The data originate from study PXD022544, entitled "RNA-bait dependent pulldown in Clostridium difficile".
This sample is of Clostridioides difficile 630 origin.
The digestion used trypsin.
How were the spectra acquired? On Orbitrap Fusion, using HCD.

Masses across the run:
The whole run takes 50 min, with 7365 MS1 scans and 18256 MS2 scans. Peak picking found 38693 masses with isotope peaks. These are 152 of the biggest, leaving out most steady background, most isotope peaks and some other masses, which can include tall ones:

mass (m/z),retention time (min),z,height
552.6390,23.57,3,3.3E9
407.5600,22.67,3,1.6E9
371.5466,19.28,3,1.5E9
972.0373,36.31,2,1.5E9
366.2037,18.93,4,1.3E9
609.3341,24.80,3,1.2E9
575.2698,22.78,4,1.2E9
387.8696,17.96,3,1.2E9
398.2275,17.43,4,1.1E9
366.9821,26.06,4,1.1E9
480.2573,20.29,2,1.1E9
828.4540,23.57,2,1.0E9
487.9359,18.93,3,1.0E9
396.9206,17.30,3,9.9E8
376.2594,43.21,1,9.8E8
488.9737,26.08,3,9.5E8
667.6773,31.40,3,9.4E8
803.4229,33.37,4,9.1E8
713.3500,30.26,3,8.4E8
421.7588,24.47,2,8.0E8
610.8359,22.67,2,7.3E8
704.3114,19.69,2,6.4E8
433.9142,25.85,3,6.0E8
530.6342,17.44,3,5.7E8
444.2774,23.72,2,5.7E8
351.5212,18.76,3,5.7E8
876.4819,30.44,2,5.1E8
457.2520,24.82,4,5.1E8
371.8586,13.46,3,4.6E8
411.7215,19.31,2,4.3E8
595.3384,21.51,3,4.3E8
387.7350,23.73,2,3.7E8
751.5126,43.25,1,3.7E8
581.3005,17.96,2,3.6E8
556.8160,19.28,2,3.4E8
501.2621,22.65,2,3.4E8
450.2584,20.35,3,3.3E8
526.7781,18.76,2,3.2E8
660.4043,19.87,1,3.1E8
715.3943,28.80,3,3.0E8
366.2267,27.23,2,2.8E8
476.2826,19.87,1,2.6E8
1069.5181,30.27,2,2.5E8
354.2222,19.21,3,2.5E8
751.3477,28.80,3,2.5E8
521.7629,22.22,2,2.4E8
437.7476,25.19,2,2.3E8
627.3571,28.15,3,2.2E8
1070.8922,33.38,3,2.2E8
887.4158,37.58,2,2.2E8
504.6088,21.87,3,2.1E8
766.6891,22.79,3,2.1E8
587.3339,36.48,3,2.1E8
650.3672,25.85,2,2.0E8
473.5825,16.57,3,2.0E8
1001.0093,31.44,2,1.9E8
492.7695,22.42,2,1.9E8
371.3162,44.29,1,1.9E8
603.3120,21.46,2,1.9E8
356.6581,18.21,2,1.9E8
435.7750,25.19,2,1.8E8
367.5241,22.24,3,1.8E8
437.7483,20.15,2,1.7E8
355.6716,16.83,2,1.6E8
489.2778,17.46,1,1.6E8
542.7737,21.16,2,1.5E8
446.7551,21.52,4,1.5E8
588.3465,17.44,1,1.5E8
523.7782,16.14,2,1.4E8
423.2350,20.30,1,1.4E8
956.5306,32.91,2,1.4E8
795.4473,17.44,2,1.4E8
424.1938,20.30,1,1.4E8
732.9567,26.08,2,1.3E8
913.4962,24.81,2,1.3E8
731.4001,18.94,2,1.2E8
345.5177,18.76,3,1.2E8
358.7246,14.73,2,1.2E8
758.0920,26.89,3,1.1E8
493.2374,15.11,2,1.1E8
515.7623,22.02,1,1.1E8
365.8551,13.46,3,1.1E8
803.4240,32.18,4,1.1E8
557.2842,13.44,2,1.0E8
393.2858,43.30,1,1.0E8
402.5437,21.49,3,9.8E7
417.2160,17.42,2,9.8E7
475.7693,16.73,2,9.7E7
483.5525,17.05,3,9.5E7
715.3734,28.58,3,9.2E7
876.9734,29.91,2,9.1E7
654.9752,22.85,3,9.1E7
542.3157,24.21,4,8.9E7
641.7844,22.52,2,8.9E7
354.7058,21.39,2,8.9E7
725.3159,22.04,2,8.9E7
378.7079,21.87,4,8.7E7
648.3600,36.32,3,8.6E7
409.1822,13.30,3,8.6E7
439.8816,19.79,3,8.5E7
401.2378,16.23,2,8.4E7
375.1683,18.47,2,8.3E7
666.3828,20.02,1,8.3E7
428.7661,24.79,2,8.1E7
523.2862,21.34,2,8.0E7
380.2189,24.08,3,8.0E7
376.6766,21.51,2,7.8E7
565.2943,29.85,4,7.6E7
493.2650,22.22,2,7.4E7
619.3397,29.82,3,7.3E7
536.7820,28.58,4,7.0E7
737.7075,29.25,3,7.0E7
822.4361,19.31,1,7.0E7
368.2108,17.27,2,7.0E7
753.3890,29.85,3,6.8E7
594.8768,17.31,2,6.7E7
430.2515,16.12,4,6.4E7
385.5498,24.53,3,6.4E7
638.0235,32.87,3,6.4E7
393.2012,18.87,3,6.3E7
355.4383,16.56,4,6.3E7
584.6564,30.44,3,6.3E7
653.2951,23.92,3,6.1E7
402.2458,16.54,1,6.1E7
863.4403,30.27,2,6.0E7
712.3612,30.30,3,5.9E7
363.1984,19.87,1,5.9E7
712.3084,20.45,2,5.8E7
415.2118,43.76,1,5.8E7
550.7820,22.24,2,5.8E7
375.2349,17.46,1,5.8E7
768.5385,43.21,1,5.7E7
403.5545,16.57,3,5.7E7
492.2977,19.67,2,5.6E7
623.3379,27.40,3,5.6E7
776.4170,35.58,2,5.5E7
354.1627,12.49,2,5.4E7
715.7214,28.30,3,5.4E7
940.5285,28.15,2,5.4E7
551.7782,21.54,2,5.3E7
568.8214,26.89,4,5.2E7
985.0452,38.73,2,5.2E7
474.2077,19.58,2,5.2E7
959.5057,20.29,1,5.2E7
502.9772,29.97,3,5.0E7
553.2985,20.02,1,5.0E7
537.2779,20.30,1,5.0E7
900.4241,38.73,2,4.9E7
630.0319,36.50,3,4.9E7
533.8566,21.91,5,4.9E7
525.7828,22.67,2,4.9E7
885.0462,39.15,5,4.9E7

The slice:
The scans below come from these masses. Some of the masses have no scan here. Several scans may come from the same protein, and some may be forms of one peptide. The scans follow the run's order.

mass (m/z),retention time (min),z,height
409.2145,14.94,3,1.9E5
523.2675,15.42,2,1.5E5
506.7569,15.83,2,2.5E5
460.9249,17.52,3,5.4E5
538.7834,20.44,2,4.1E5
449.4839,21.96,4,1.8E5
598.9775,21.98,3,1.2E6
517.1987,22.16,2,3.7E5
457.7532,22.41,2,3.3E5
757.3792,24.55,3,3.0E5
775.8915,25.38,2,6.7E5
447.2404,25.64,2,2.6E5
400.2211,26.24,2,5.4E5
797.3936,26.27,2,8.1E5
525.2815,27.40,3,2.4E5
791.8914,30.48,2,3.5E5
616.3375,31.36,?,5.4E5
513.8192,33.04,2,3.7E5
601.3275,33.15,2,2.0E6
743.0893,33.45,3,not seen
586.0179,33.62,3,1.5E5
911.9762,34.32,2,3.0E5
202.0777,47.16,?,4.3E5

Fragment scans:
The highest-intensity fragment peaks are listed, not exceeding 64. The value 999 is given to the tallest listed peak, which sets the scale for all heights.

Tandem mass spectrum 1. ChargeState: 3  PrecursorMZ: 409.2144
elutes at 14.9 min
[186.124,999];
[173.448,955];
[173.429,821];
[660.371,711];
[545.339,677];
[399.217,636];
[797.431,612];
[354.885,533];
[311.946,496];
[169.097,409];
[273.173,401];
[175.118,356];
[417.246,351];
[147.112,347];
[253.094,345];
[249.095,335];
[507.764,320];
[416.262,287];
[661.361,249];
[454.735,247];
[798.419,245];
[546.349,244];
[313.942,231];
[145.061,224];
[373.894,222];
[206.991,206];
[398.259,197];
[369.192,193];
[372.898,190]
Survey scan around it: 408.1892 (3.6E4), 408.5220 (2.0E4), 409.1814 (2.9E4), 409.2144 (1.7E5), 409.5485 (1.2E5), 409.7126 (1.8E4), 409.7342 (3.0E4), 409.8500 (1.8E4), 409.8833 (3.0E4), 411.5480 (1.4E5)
Ranking:
1. NVSQHDLREK: strong
From: ABC-type transport system, multidrug-family ATP-binding/permease (CD630_22110, Q186A1)
Fragment assignments: 147.112 y_1; 545.339 y_4; 273.173 y_4^2+; 660.371 y_5; 797.431 y_6; 399.217 y_6^2+; 454.735 y_7-NH3^2+; 186.124 a_2

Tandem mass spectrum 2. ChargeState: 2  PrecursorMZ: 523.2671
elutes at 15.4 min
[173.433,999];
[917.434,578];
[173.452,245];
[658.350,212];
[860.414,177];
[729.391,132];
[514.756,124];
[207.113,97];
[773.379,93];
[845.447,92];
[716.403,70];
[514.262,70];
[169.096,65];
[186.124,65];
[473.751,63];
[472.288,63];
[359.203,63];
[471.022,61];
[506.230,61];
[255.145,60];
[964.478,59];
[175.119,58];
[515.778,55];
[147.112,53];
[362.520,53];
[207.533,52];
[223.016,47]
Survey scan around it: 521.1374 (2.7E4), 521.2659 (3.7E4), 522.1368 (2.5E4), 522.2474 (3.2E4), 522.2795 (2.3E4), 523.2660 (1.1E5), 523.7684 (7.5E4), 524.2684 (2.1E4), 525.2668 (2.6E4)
Ranking:
1. KGSDGEISPR: very strong
From: Helicase loader ATPase, dnaI (dnaI, Q181Q5)
Fragment assignments: 175.119 y_1; 359.203 y_3; 472.288 y_4; 658.350 y_6; 773.379 y_7; 860.414 y_8; 917.434 y_9; 186.124 b_2; 169.096 b_2-NH3; 255.145 b_3-H2O; 514.262 prec-H2O^2+; 514.756 prec-NH3^2+

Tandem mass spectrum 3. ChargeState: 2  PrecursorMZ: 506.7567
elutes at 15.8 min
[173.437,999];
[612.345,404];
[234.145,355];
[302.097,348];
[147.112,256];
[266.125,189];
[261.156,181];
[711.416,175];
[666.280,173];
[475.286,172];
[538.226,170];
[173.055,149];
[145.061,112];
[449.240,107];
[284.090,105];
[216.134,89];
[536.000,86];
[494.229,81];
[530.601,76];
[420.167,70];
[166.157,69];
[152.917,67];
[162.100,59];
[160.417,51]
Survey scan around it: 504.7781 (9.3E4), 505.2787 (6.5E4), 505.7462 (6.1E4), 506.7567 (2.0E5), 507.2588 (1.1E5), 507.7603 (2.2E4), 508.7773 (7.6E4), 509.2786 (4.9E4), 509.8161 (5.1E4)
Ranking:
1. DGEVHQISK: very strong
From: P-type Ca(2+) transporter (CD630_16370, Q186J2)
Fragment assignments: 147.112 y_1; 234.145 y_2; 475.286 y_4; 612.345 y_5; 711.416 y_6; 449.240 y_8^2+; 173.055 b_2; 302.097 b_3; 538.226 b_5; 666.280 b_6; 216.134 y_2-H2O; 284.090 b_3-H2O; 145.061 a_2; 266.125 HQ internal

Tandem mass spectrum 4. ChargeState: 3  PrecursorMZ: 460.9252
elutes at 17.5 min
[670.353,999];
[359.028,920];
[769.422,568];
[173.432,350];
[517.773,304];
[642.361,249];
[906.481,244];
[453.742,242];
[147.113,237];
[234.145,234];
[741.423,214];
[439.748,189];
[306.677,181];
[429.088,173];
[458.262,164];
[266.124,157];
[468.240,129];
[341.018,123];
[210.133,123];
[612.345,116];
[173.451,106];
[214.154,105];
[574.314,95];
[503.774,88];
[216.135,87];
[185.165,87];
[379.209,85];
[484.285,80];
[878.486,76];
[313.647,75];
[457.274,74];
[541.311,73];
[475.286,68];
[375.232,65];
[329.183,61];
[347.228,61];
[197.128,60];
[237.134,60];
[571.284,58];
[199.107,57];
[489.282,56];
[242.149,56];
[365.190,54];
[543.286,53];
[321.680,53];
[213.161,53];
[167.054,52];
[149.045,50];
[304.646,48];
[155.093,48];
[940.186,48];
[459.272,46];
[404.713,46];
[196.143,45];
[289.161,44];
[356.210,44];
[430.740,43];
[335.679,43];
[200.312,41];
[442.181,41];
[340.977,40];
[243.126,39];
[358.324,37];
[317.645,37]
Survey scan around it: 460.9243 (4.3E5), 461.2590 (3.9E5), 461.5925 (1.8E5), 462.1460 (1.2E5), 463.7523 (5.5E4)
Against scan 3, this peptide measures about 368.25 Da heavier. Shared peaks include that scan's y_1, y_2, y_4 and y_5. Shifted by that mass: that scan's b_2 to 541.311 (b_5 here), b_3 to 670.353 (b_6 here), b_5 to 906.481 (b_8 here).
Ranking:
1. VLRDGEVHQISK: very strong
From: P-type Ca(2+) transporter (CD630_16370, Q186J2)
Fragment assignments: 147.113 y_1; 234.145 y_2; 347.228 y_3; 475.286 y_4; 612.345 y_5; 306.677 y_5^2+; 356.210 y_6^2+; 213.161 b_2; 484.285 b_4; 541.311 b_5; 670.353 b_6; 335.679 b_6^2+; 769.422 b_7; 906.481 b_8; 453.742 b_8^2+; 517.773 b_9^2+; 574.314 b_10^2+; 216.135 y_2-H2O; 457.274 y_4-H2O; 458.262 y_4-NH3; 185.165 a_2; 642.361 a_6; 741.423 a_7; 878.486 a_8; 214.154 QI-CO internal; 237.134 VH internal; 242.149 QI internal; 266.124 HQ internal; 329.183 QIS internal; 365.190 VHQ internal; 379.209 HQI internal

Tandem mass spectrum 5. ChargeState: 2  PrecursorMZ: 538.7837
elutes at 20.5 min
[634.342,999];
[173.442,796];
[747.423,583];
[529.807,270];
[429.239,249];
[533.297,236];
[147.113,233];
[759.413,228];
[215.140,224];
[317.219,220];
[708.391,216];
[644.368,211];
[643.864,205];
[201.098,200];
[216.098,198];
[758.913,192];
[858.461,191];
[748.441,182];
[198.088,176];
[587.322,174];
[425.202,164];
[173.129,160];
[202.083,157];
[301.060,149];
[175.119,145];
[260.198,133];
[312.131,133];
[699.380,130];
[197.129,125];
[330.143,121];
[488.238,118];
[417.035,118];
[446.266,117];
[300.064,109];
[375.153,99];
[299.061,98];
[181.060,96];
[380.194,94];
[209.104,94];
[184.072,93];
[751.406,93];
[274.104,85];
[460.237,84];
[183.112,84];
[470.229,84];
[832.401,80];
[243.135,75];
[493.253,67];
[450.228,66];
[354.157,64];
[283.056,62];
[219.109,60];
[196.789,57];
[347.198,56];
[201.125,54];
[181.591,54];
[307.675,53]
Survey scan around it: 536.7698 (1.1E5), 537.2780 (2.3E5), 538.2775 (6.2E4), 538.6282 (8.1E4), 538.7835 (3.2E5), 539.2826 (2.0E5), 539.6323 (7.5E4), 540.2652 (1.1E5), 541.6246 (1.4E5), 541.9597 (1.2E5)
Ranking:
1. GGSQITSEGIK: very strong
From: Transcriptional regulator, sigma-54-dependent (CD630_11860, Q18B47)
Fragment assignments: 147.113 y_1; 260.198 y_2; 317.219 y_3; 446.266 y_4; 533.297 y_5; 634.342 y_6; 747.423 y_7; 202.083 b_3; 330.143 b_4; 429.239 y_4-NH3; 858.461 y_8-NH3; 184.072 b_3-H2O; 312.131 b_4-H2O; 274.104 SEG internal; 375.153 TSEG internal

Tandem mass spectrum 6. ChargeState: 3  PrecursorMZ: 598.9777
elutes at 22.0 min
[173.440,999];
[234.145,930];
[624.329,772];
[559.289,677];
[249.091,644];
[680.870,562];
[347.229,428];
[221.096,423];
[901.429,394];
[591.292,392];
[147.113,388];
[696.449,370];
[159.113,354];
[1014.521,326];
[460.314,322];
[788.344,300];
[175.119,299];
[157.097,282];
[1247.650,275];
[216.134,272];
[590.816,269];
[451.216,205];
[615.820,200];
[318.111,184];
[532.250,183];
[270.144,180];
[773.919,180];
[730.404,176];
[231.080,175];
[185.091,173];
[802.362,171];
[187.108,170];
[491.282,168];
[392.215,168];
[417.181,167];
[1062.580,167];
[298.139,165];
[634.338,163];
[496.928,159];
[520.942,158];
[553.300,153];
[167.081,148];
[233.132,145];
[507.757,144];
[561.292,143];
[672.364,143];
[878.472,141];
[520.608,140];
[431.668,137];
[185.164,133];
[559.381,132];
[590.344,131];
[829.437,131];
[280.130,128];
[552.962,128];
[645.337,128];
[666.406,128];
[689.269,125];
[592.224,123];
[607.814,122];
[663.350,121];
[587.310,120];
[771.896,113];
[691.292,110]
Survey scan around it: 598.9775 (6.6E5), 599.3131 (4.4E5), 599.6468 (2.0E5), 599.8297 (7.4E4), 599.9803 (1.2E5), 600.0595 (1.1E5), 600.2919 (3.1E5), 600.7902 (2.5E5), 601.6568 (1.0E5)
Ranking:
1. M[Oxidation]TSVIGQDNHHVLLSK: very strong
From: P-type Ca(2+) transporter (CD630_16370, Q186J2)
Fragment assignments: 147.113 y_1; 234.145 y_2; 347.229 y_3; 460.314 y_4; 559.381 y_5; 1247.650 y_11; 624.329 y_11^2+; 680.870 y_12^2+; 730.404 y_13^2+; 773.919 y_14^2+; 249.091 b_2; 216.134 y_2-H2O; 587.310 y_10-NH3^2+; 615.820 y_11-NH3^2+; 672.364 y_12-NH3^2+; 185.091 b_2-CH4SO; 231.080 b_2-H2O; 318.111 b_3-H2O; 417.181 b_4-H2O; 221.096 a_2; 159.113 SV-CO internal; 187.108 SV internal

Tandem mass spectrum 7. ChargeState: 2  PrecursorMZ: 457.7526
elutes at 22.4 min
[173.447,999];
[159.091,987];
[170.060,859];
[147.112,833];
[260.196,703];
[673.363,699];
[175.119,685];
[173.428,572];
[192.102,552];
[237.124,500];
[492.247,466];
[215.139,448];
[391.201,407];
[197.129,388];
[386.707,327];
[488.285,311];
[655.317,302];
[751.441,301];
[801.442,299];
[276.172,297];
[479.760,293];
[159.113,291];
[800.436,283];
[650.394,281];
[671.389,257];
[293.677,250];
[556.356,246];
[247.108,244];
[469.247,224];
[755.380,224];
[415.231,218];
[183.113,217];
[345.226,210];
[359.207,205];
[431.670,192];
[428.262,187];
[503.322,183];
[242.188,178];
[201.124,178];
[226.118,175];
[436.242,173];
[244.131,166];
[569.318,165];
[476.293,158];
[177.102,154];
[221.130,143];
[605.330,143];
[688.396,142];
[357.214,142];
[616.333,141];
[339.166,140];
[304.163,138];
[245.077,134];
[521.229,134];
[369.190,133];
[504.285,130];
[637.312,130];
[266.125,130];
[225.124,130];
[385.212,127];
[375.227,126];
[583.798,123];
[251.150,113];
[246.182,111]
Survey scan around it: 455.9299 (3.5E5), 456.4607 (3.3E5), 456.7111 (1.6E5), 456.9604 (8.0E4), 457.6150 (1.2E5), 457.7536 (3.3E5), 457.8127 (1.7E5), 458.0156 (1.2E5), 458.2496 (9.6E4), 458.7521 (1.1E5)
Ranking:
1. YTFKDIK: strong
From: Transcriptional regulator, sigma-54-dependent (CD630_11860, Q18B47)
Fragment assignments: 147.112 y_1; 260.196 y_2; 375.227 y_3; 503.322 y_4; 650.394 y_5; 751.441 y_6; 655.317 b_5; 242.188 y_2-H2O; 357.214 y_3-H2O; 247.108 b_2-H2O; 637.312 b_5-H2O; 237.124 a_2

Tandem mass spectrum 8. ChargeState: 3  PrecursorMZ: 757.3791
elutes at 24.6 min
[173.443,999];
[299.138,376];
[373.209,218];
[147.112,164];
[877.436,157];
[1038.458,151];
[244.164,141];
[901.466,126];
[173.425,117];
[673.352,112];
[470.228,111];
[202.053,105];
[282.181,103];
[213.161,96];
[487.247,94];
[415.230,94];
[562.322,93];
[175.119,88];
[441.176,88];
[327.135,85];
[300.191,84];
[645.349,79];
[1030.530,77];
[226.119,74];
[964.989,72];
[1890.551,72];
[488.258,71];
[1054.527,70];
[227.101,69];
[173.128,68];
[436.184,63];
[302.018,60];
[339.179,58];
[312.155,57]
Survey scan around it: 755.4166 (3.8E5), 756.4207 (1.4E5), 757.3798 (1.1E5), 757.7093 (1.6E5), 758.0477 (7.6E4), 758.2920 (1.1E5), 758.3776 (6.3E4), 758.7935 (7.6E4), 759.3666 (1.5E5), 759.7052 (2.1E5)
Ranking:
1. YYNVDKEEVTKDLSVNPEK: strong
From: P-type Ca(2+) transporter (CD630_16370, Q186J2)
Fragment assignments: 147.112 y_1; 373.209 y_3; 487.247 y_4; 673.352 y_6; 901.466 y_8; 327.135 b_2; 441.176 b_3; 470.228 y_4-NH3; 299.138 a_2; 282.181 LSV-H2O internal; 300.191 LSV internal

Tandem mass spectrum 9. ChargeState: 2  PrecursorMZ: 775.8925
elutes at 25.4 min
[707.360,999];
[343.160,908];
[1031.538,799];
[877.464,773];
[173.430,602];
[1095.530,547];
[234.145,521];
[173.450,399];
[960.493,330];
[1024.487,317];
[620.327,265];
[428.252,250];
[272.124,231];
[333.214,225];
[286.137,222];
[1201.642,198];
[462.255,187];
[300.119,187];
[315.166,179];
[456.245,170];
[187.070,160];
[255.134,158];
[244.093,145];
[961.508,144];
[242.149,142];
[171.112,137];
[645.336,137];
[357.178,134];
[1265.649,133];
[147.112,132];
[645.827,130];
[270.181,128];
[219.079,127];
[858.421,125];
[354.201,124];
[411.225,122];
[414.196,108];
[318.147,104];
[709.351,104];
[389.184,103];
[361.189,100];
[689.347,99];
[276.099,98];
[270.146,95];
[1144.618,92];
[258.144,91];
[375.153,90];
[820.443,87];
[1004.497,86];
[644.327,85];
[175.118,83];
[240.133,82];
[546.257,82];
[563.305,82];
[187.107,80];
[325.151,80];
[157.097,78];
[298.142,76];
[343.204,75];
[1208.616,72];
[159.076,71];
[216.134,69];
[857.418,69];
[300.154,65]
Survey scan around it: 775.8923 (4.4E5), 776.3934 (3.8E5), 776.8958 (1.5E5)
Ranking:
1. ADVGIAM[Oxidation]GISGTEVSK: very strong
From: P-type Ca(2+) transporter (CD630_16370, Q186J2)
Fragment assignments: 147.112 y_1; 234.145 y_2; 333.214 y_3; 462.255 y_4; 563.305 y_5; 620.327 y_6; 707.360 y_7; 820.443 y_8; 877.464 y_9; 1024.487 y_10; 1095.530 y_11; 1208.616 y_12; 1265.649 y_13; 187.070 b_2; 286.137 b_3; 343.160 b_4; 456.245 b_5; 216.134 y_2-H2O; 689.347 y_7-H2O; 960.493 y_10-CH4SO; 1031.538 y_11-CH4SO; 1144.618 y_12-CH4SO; 1201.642 y_13-CH4SO; 325.151 b_4-H2O; 159.076 a_2; 258.144 a_3; 315.166 a_4; 428.252 a_5; 157.097 VG internal; 171.112 GI internal; 187.107 VS internal; 219.079 AM[Oxidation] internal; 242.149 GIA internal; 270.181 VGI internal; 272.124 DVG internal; 276.099 AM[Oxidation]G internal; 318.147 M[Oxidation]GI internal; 375.153 SGTE internal; 389.184 GIAM[Oxidation] internal

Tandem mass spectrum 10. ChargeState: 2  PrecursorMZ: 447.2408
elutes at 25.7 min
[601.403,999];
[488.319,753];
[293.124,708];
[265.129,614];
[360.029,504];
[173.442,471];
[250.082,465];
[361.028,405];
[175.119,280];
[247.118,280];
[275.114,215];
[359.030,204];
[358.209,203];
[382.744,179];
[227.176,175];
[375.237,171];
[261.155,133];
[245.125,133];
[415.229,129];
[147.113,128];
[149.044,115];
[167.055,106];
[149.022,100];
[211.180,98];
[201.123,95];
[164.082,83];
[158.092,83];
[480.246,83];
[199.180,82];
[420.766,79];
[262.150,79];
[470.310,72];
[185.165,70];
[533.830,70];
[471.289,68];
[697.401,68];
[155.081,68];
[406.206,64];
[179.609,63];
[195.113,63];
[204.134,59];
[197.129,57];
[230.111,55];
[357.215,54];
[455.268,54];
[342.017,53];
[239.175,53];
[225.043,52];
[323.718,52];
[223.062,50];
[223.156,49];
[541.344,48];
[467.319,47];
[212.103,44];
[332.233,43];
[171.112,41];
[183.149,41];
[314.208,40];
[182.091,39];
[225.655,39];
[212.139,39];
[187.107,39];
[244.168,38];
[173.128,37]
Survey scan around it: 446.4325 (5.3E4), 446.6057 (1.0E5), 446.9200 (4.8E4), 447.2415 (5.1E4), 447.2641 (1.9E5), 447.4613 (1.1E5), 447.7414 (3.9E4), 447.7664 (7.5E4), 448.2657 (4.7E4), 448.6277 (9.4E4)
Ranking: no reliable match

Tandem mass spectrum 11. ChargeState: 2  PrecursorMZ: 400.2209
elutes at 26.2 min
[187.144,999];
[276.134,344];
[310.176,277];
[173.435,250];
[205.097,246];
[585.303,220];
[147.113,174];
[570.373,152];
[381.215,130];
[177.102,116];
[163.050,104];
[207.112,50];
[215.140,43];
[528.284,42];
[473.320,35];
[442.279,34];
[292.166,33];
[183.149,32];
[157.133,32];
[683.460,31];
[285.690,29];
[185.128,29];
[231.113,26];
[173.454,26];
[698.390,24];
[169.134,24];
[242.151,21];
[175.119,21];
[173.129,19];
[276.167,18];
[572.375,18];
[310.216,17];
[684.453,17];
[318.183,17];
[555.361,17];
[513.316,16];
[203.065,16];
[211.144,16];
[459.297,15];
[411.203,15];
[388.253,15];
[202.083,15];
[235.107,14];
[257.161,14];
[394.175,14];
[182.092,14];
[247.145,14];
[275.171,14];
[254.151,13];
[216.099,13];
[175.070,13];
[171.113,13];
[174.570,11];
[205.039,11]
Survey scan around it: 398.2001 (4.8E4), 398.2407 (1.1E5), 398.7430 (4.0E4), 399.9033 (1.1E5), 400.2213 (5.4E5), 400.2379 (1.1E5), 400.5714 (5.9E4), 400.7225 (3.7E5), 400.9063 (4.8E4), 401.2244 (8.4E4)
Ranking:
1. TLGFAYK: very strong
From: P-type Ca(2+) transporter (CD630_16370, Q186J2)
Fragment assignments: 147.113 y_1; 310.176 y_2; 381.215 y_3; 528.284 y_4; 585.303 y_5; 698.390 y_6; 215.140 b_2; 292.166 y_2-H2O; 254.151 b_3-H2O; 187.144 a_2; 171.113 LG internal; 177.102 GF-CO internal; 205.097 GF internal; 207.112 AY-CO internal; 235.107 AY internal; 276.134 GFA internal; 318.183 LGF internal

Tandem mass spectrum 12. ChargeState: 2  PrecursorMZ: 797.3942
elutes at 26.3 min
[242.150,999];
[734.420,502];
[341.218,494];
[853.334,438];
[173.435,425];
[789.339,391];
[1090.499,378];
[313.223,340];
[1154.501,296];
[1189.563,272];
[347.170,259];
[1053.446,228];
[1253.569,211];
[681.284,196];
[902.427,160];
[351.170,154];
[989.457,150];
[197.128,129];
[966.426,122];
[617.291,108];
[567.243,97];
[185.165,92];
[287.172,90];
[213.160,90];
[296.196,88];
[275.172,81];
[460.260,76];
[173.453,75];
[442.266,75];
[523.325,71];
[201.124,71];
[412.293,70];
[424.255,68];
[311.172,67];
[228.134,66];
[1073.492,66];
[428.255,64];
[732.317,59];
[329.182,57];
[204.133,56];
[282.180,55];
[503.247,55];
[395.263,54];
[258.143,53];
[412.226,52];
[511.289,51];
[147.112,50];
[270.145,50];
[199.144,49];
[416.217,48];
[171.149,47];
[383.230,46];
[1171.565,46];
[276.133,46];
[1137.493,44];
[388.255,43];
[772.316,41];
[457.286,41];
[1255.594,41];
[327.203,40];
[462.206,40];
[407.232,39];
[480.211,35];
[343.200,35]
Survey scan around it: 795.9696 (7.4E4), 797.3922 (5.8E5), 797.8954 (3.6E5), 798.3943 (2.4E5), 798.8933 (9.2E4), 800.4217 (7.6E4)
Ranking:
1. GALVVTSIGDNSEM[Oxidation]GK: very strong
From: P-type Ca(2+) transporter (CD630_16370, Q186J2)
Fragment assignments: 147.112 y_1; 204.133 y_2; 351.170 y_3; 480.211 y_4; 567.243 y_5; 681.284 y_6; 853.334 y_8; 966.426 y_9; 1053.446 y_10; 1154.501 y_11; 1253.569 y_12; 242.150 b_3; 341.218 b_4; 287.172 y_3-CH4SO; 462.206 y_4-H2O; 503.247 y_5-CH4SO; 617.291 y_6-CH4SO; 732.317 y_7-CH4SO; 789.339 y_8-CH4SO; 989.457 y_10-CH4SO; 1090.499 y_11-CH4SO; 1189.563 y_12-CH4SO; 523.325 b_6-H2O; 313.223 a_4; 258.143 SIG internal

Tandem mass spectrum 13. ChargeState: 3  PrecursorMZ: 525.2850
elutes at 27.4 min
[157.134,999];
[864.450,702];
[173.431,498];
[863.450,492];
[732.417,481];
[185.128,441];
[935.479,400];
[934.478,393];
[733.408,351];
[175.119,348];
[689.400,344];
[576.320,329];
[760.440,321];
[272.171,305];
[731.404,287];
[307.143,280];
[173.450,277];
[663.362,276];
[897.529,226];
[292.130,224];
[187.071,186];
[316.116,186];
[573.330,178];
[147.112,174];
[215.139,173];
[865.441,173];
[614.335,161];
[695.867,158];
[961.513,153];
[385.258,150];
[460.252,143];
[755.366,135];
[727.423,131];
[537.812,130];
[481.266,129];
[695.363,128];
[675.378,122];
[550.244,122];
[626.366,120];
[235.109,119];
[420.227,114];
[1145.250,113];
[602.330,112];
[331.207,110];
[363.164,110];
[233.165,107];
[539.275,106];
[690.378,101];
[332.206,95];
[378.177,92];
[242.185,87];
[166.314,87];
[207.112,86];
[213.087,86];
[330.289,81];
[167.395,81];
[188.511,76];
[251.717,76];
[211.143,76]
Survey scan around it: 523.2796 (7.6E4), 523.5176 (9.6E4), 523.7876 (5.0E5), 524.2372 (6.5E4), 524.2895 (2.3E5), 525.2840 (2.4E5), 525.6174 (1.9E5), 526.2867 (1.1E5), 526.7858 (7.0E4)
Ranking:
1. AIGEELGLLKNNM[Oxidation]R: strong
From: P-type Ca(2+) transporter (CD630_16370, Q186J2)
Fragment assignments: 175.119 y_1; 550.244 y_4; 481.266 y_8^2+; 537.812 y_9^2+; 602.330 y_10^2+; 695.363 y_12^2+; 185.128 b_2; 614.335 y_5-CH4SO; 727.423 y_6-CH4SO; 897.529 y_8-CH4SO; 663.362 y_12-CH4SO^2+; 157.134 a_2; 316.116 GEE internal; 695.867 y_12^2+ iso1

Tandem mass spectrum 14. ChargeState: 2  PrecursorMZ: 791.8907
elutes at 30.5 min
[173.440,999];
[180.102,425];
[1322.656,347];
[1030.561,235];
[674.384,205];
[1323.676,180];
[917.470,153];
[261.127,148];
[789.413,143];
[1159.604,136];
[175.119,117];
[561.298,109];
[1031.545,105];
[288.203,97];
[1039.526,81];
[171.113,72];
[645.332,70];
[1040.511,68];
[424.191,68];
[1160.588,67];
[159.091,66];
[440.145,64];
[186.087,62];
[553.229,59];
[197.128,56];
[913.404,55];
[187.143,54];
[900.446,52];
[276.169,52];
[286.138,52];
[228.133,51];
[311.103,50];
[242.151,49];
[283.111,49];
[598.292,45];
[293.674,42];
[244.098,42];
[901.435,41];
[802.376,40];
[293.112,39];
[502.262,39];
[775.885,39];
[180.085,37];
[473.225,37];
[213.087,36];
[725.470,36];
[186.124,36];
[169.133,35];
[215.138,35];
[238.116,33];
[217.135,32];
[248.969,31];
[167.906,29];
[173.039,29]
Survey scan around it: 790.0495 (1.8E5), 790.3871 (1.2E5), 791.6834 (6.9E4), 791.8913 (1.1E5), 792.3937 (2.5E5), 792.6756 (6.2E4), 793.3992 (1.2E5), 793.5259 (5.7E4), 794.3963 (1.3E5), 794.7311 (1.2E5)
Ranking:
1. IM[Oxidation]YELQDISGEIR: very strong
From: DNA repair protein RecN (recN, Q18B72)
Fragment assignments: 175.119 y_1; 288.203 y_2; 561.298 y_5; 674.384 y_6; 789.413 y_7; 917.470 y_8; 1030.561 y_9; 1159.604 y_10; 1322.656 y_11; 261.127 b_2; 424.191 b_3; 553.229 b_4; 900.446 y_8-NH3; 197.128 b_2-CH4SO; 440.145 M[Oxidation]YE internal

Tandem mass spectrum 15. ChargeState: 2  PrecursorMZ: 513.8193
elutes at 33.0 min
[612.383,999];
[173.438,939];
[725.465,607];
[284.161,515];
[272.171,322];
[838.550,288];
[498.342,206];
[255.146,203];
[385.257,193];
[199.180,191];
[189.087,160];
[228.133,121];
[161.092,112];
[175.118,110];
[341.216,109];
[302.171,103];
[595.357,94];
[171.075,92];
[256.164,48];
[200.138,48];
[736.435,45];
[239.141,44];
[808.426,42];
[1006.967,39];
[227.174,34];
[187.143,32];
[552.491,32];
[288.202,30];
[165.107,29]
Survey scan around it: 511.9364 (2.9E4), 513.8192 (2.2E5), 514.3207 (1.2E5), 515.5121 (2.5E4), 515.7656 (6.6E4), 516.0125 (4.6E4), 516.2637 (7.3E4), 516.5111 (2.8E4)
Ranking:
1. STLINLIPR: very strong
From: ABC-type transport system, multidrug-family ATP-binding/permease (CD630_22110, Q186A1)
Fragment assignments: 175.118 y_1; 272.171 y_2; 385.257 y_3; 498.342 y_4; 612.383 y_5; 725.465 y_6; 838.550 y_7; 189.087 b_2; 302.171 b_3; 255.146 y_2-NH3; 595.357 y_5-NH3; 171.075 b_2-H2O; 284.161 b_3-H2O; 161.092 a_2; 199.180 LI-CO internal; 200.138 IN-CO internal; 227.174 LI internal; 228.133 IN internal; 341.216 LIN internal

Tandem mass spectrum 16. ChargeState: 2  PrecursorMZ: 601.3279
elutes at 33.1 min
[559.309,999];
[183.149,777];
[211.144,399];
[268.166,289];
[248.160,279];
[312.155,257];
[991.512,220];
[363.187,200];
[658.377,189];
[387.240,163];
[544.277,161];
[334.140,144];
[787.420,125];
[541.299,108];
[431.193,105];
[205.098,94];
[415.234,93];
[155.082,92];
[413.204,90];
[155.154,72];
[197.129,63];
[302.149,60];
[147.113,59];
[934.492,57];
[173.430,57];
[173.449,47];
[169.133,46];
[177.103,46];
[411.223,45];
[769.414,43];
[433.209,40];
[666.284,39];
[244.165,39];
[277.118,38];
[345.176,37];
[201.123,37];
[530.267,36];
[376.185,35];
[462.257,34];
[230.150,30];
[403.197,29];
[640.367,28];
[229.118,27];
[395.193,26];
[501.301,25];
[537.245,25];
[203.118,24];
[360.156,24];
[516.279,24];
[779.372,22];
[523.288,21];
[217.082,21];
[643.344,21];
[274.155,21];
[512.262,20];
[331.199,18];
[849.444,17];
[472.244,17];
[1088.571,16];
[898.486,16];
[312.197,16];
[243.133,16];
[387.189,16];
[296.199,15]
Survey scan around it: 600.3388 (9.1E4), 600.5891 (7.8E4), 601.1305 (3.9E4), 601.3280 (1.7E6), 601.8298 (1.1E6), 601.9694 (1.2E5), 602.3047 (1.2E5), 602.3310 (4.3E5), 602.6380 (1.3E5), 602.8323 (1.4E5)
Ranking: unknown

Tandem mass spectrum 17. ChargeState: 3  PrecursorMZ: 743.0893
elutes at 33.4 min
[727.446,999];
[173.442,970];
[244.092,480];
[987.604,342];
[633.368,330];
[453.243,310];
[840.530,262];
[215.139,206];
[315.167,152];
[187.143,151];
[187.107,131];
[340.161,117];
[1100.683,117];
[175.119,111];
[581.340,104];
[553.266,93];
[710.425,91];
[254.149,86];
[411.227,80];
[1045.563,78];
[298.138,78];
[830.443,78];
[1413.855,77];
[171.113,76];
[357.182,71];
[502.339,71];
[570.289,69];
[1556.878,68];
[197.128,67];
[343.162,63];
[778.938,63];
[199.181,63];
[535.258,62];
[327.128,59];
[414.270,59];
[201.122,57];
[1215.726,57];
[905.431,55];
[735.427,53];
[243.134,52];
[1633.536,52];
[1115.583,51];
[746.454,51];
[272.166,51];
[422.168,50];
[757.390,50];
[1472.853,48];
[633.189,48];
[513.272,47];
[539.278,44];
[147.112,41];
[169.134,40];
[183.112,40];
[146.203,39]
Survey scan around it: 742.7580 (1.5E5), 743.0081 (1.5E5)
Ranking:
1. GADVTLISGPTNLFIPQNLKK picked at isotope +1: very strong
From: Coenzyme A biosynthesis bifunctional protein CoaBC (coaBC, Q182S7)
Fragment assignments: 147.112 y_1; 502.339 y_4; 727.446 y_6; 840.530 y_7; 987.604 y_8; 1100.683 y_9; 735.427 y_13^2+; 1556.878 y_14; 778.938 y_14^2+; 244.092 b_3; 343.162 b_4; 710.425 y_6-NH3; 539.278 b_6-H2O; 315.167 a_4; 340.161 PQN internal; 453.243 IPQN internal; 581.340 PQNLK internal

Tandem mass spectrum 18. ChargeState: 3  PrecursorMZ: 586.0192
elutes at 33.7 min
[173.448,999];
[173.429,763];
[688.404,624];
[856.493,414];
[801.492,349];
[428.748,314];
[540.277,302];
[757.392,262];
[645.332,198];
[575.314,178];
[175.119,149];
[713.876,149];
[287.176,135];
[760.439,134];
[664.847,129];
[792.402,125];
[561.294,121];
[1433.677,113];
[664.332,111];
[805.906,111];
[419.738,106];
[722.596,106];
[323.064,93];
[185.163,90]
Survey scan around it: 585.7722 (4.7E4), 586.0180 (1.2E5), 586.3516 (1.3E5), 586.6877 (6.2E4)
Ranking:
1. KADLFLIVPASANVIGK: strong
From: Coenzyme A biosynthesis bifunctional protein CoaBC (coaBC, Q182S7)
Fragment assignments: 856.493 y_9; 428.748 y_9^2+; 575.314 b_5; 688.404 b_6; 801.492 b_7; 419.738 y_9-H2O^2+; 287.176 a_3; 540.277 PASANV internal

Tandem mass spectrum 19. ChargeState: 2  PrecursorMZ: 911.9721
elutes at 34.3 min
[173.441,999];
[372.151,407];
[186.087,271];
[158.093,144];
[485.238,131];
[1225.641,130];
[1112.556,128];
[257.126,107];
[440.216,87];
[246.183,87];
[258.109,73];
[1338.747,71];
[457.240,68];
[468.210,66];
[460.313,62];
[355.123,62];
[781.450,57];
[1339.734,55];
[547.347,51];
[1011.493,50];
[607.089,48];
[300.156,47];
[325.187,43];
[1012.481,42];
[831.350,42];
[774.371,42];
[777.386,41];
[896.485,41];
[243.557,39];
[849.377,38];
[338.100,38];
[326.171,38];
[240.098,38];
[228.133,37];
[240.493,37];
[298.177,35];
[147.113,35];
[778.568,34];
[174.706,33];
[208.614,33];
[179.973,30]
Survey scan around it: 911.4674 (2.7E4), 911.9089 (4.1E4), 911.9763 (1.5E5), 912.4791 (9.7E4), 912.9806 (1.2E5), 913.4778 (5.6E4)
Ranking:
1. NAADIILTDDSFSTIVK: very strong
From: P-type Ca(2+) transporter (CD630_16370, Q186J2)
Fragment assignments: 147.113 y_1; 246.183 y_2; 460.313 y_4; 547.347 y_5; 781.450 y_7; 896.485 y_8; 1011.493 y_9; 1112.556 y_10; 1225.641 y_11; 186.087 b_2; 257.126 b_3; 372.151 b_4; 485.238 b_5; 240.098 b_3-NH3; 355.123 b_4-NH3; 468.210 b_5-NH3; 158.093 a_2; 457.240 a_5; 258.109 AAD internal; 300.156 ADI internal

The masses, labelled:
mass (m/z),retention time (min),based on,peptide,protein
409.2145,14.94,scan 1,NVSQHDLREK,"ABC-type transport system, multidrug-family ATP-binding/permease (Q186A1)"
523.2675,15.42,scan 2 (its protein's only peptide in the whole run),KGSDGEISPR,dnaI (rests on one peptide)
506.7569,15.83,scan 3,DGEVHQISK,P-type Ca(2+) transporter (Q186J2)
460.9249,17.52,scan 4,VLRDGEVHQISK,P-type Ca(2+) transporter (Q186J2)
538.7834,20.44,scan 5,GGSQITSEGIK,"Transcriptional regulator, sigma-54-dependent (Q18B47)"
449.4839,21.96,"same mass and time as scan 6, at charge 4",M[Oxidation]TSVIGQDNHHVLLSK,P-type Ca(2+) transporter (Q186J2)
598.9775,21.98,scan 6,M[Oxidation]TSVIGQDNHHVLLSK,P-type Ca(2+) transporter (Q186J2)
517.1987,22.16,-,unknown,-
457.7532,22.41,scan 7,YTFKDIK,"Transcriptional regulator, sigma-54-dependent (Q18B47)"
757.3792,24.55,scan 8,YYNVDKEEVTKDLSVNPEK,P-type Ca(2+) transporter (Q186J2)
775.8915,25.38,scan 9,ADVGIAM[Oxidation]GISGTEVSK,P-type Ca(2+) transporter (Q186J2)
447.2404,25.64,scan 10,unknown,-
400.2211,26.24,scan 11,TLGFAYK,P-type Ca(2+) transporter (Q186J2)
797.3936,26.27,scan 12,GALVVTSIGDNSEM[Oxidation]GK,P-type Ca(2+) transporter (Q186J2)
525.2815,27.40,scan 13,AIGEELGLLKNNM[Oxidation]R,P-type Ca(2+) transporter (Q186J2)
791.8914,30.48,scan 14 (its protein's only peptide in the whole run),IM[Oxidation]YELQDISGEIR,recN (rests on one peptide)
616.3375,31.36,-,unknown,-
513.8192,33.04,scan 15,STLINLIPR,"ABC-type transport system, multidrug-family ATP-binding/permease (Q186A1)"
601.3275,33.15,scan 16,unknown,-
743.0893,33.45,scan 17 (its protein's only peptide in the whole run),GADVTLISGPTNLFIPQNLKK picked at isotope +1,coaBC (rests on one peptide)
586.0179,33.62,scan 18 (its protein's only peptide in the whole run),KADLFLIVPASANVIGK,coaBC (rests on one peptide)
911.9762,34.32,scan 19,NAADIILTDDSFSTIVK,P-type Ca(2+) transporter (Q186J2)
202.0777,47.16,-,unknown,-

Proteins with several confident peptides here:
- Scans 1 and 15: 2 peptides of ABC-type transport system, multidrug-family ATP-binding/permease (CD630_22110, Q186A1). These scans cover residues 544-552 and 570-579 of its 748 residues.
- Scans 3, 4, 6, 8, 9, 11, 12, 13 and 19: 9 peptides of P-type Ca(2+) transporter (CD630_16370, Q186J2). These scans cover residues 9-27, 125-136, 223-238, 458-473, 517-523, 593-606 and 669-701 of its 919 residues.
- Scans 5 and 7: 2 peptides of Transcriptional regulator, sigma-54-dependent (CD630_11860, Q18B47). These scans cover residues 331-337 and 650-660 of its 666 residues.
- Scans 17 and 18: 2 peptides of Coenzyme A biosynthesis bifunctional protein CoaBC (coaBC, Q182S7). These scans cover residues 80-96 and 227-247 of its 399 residues.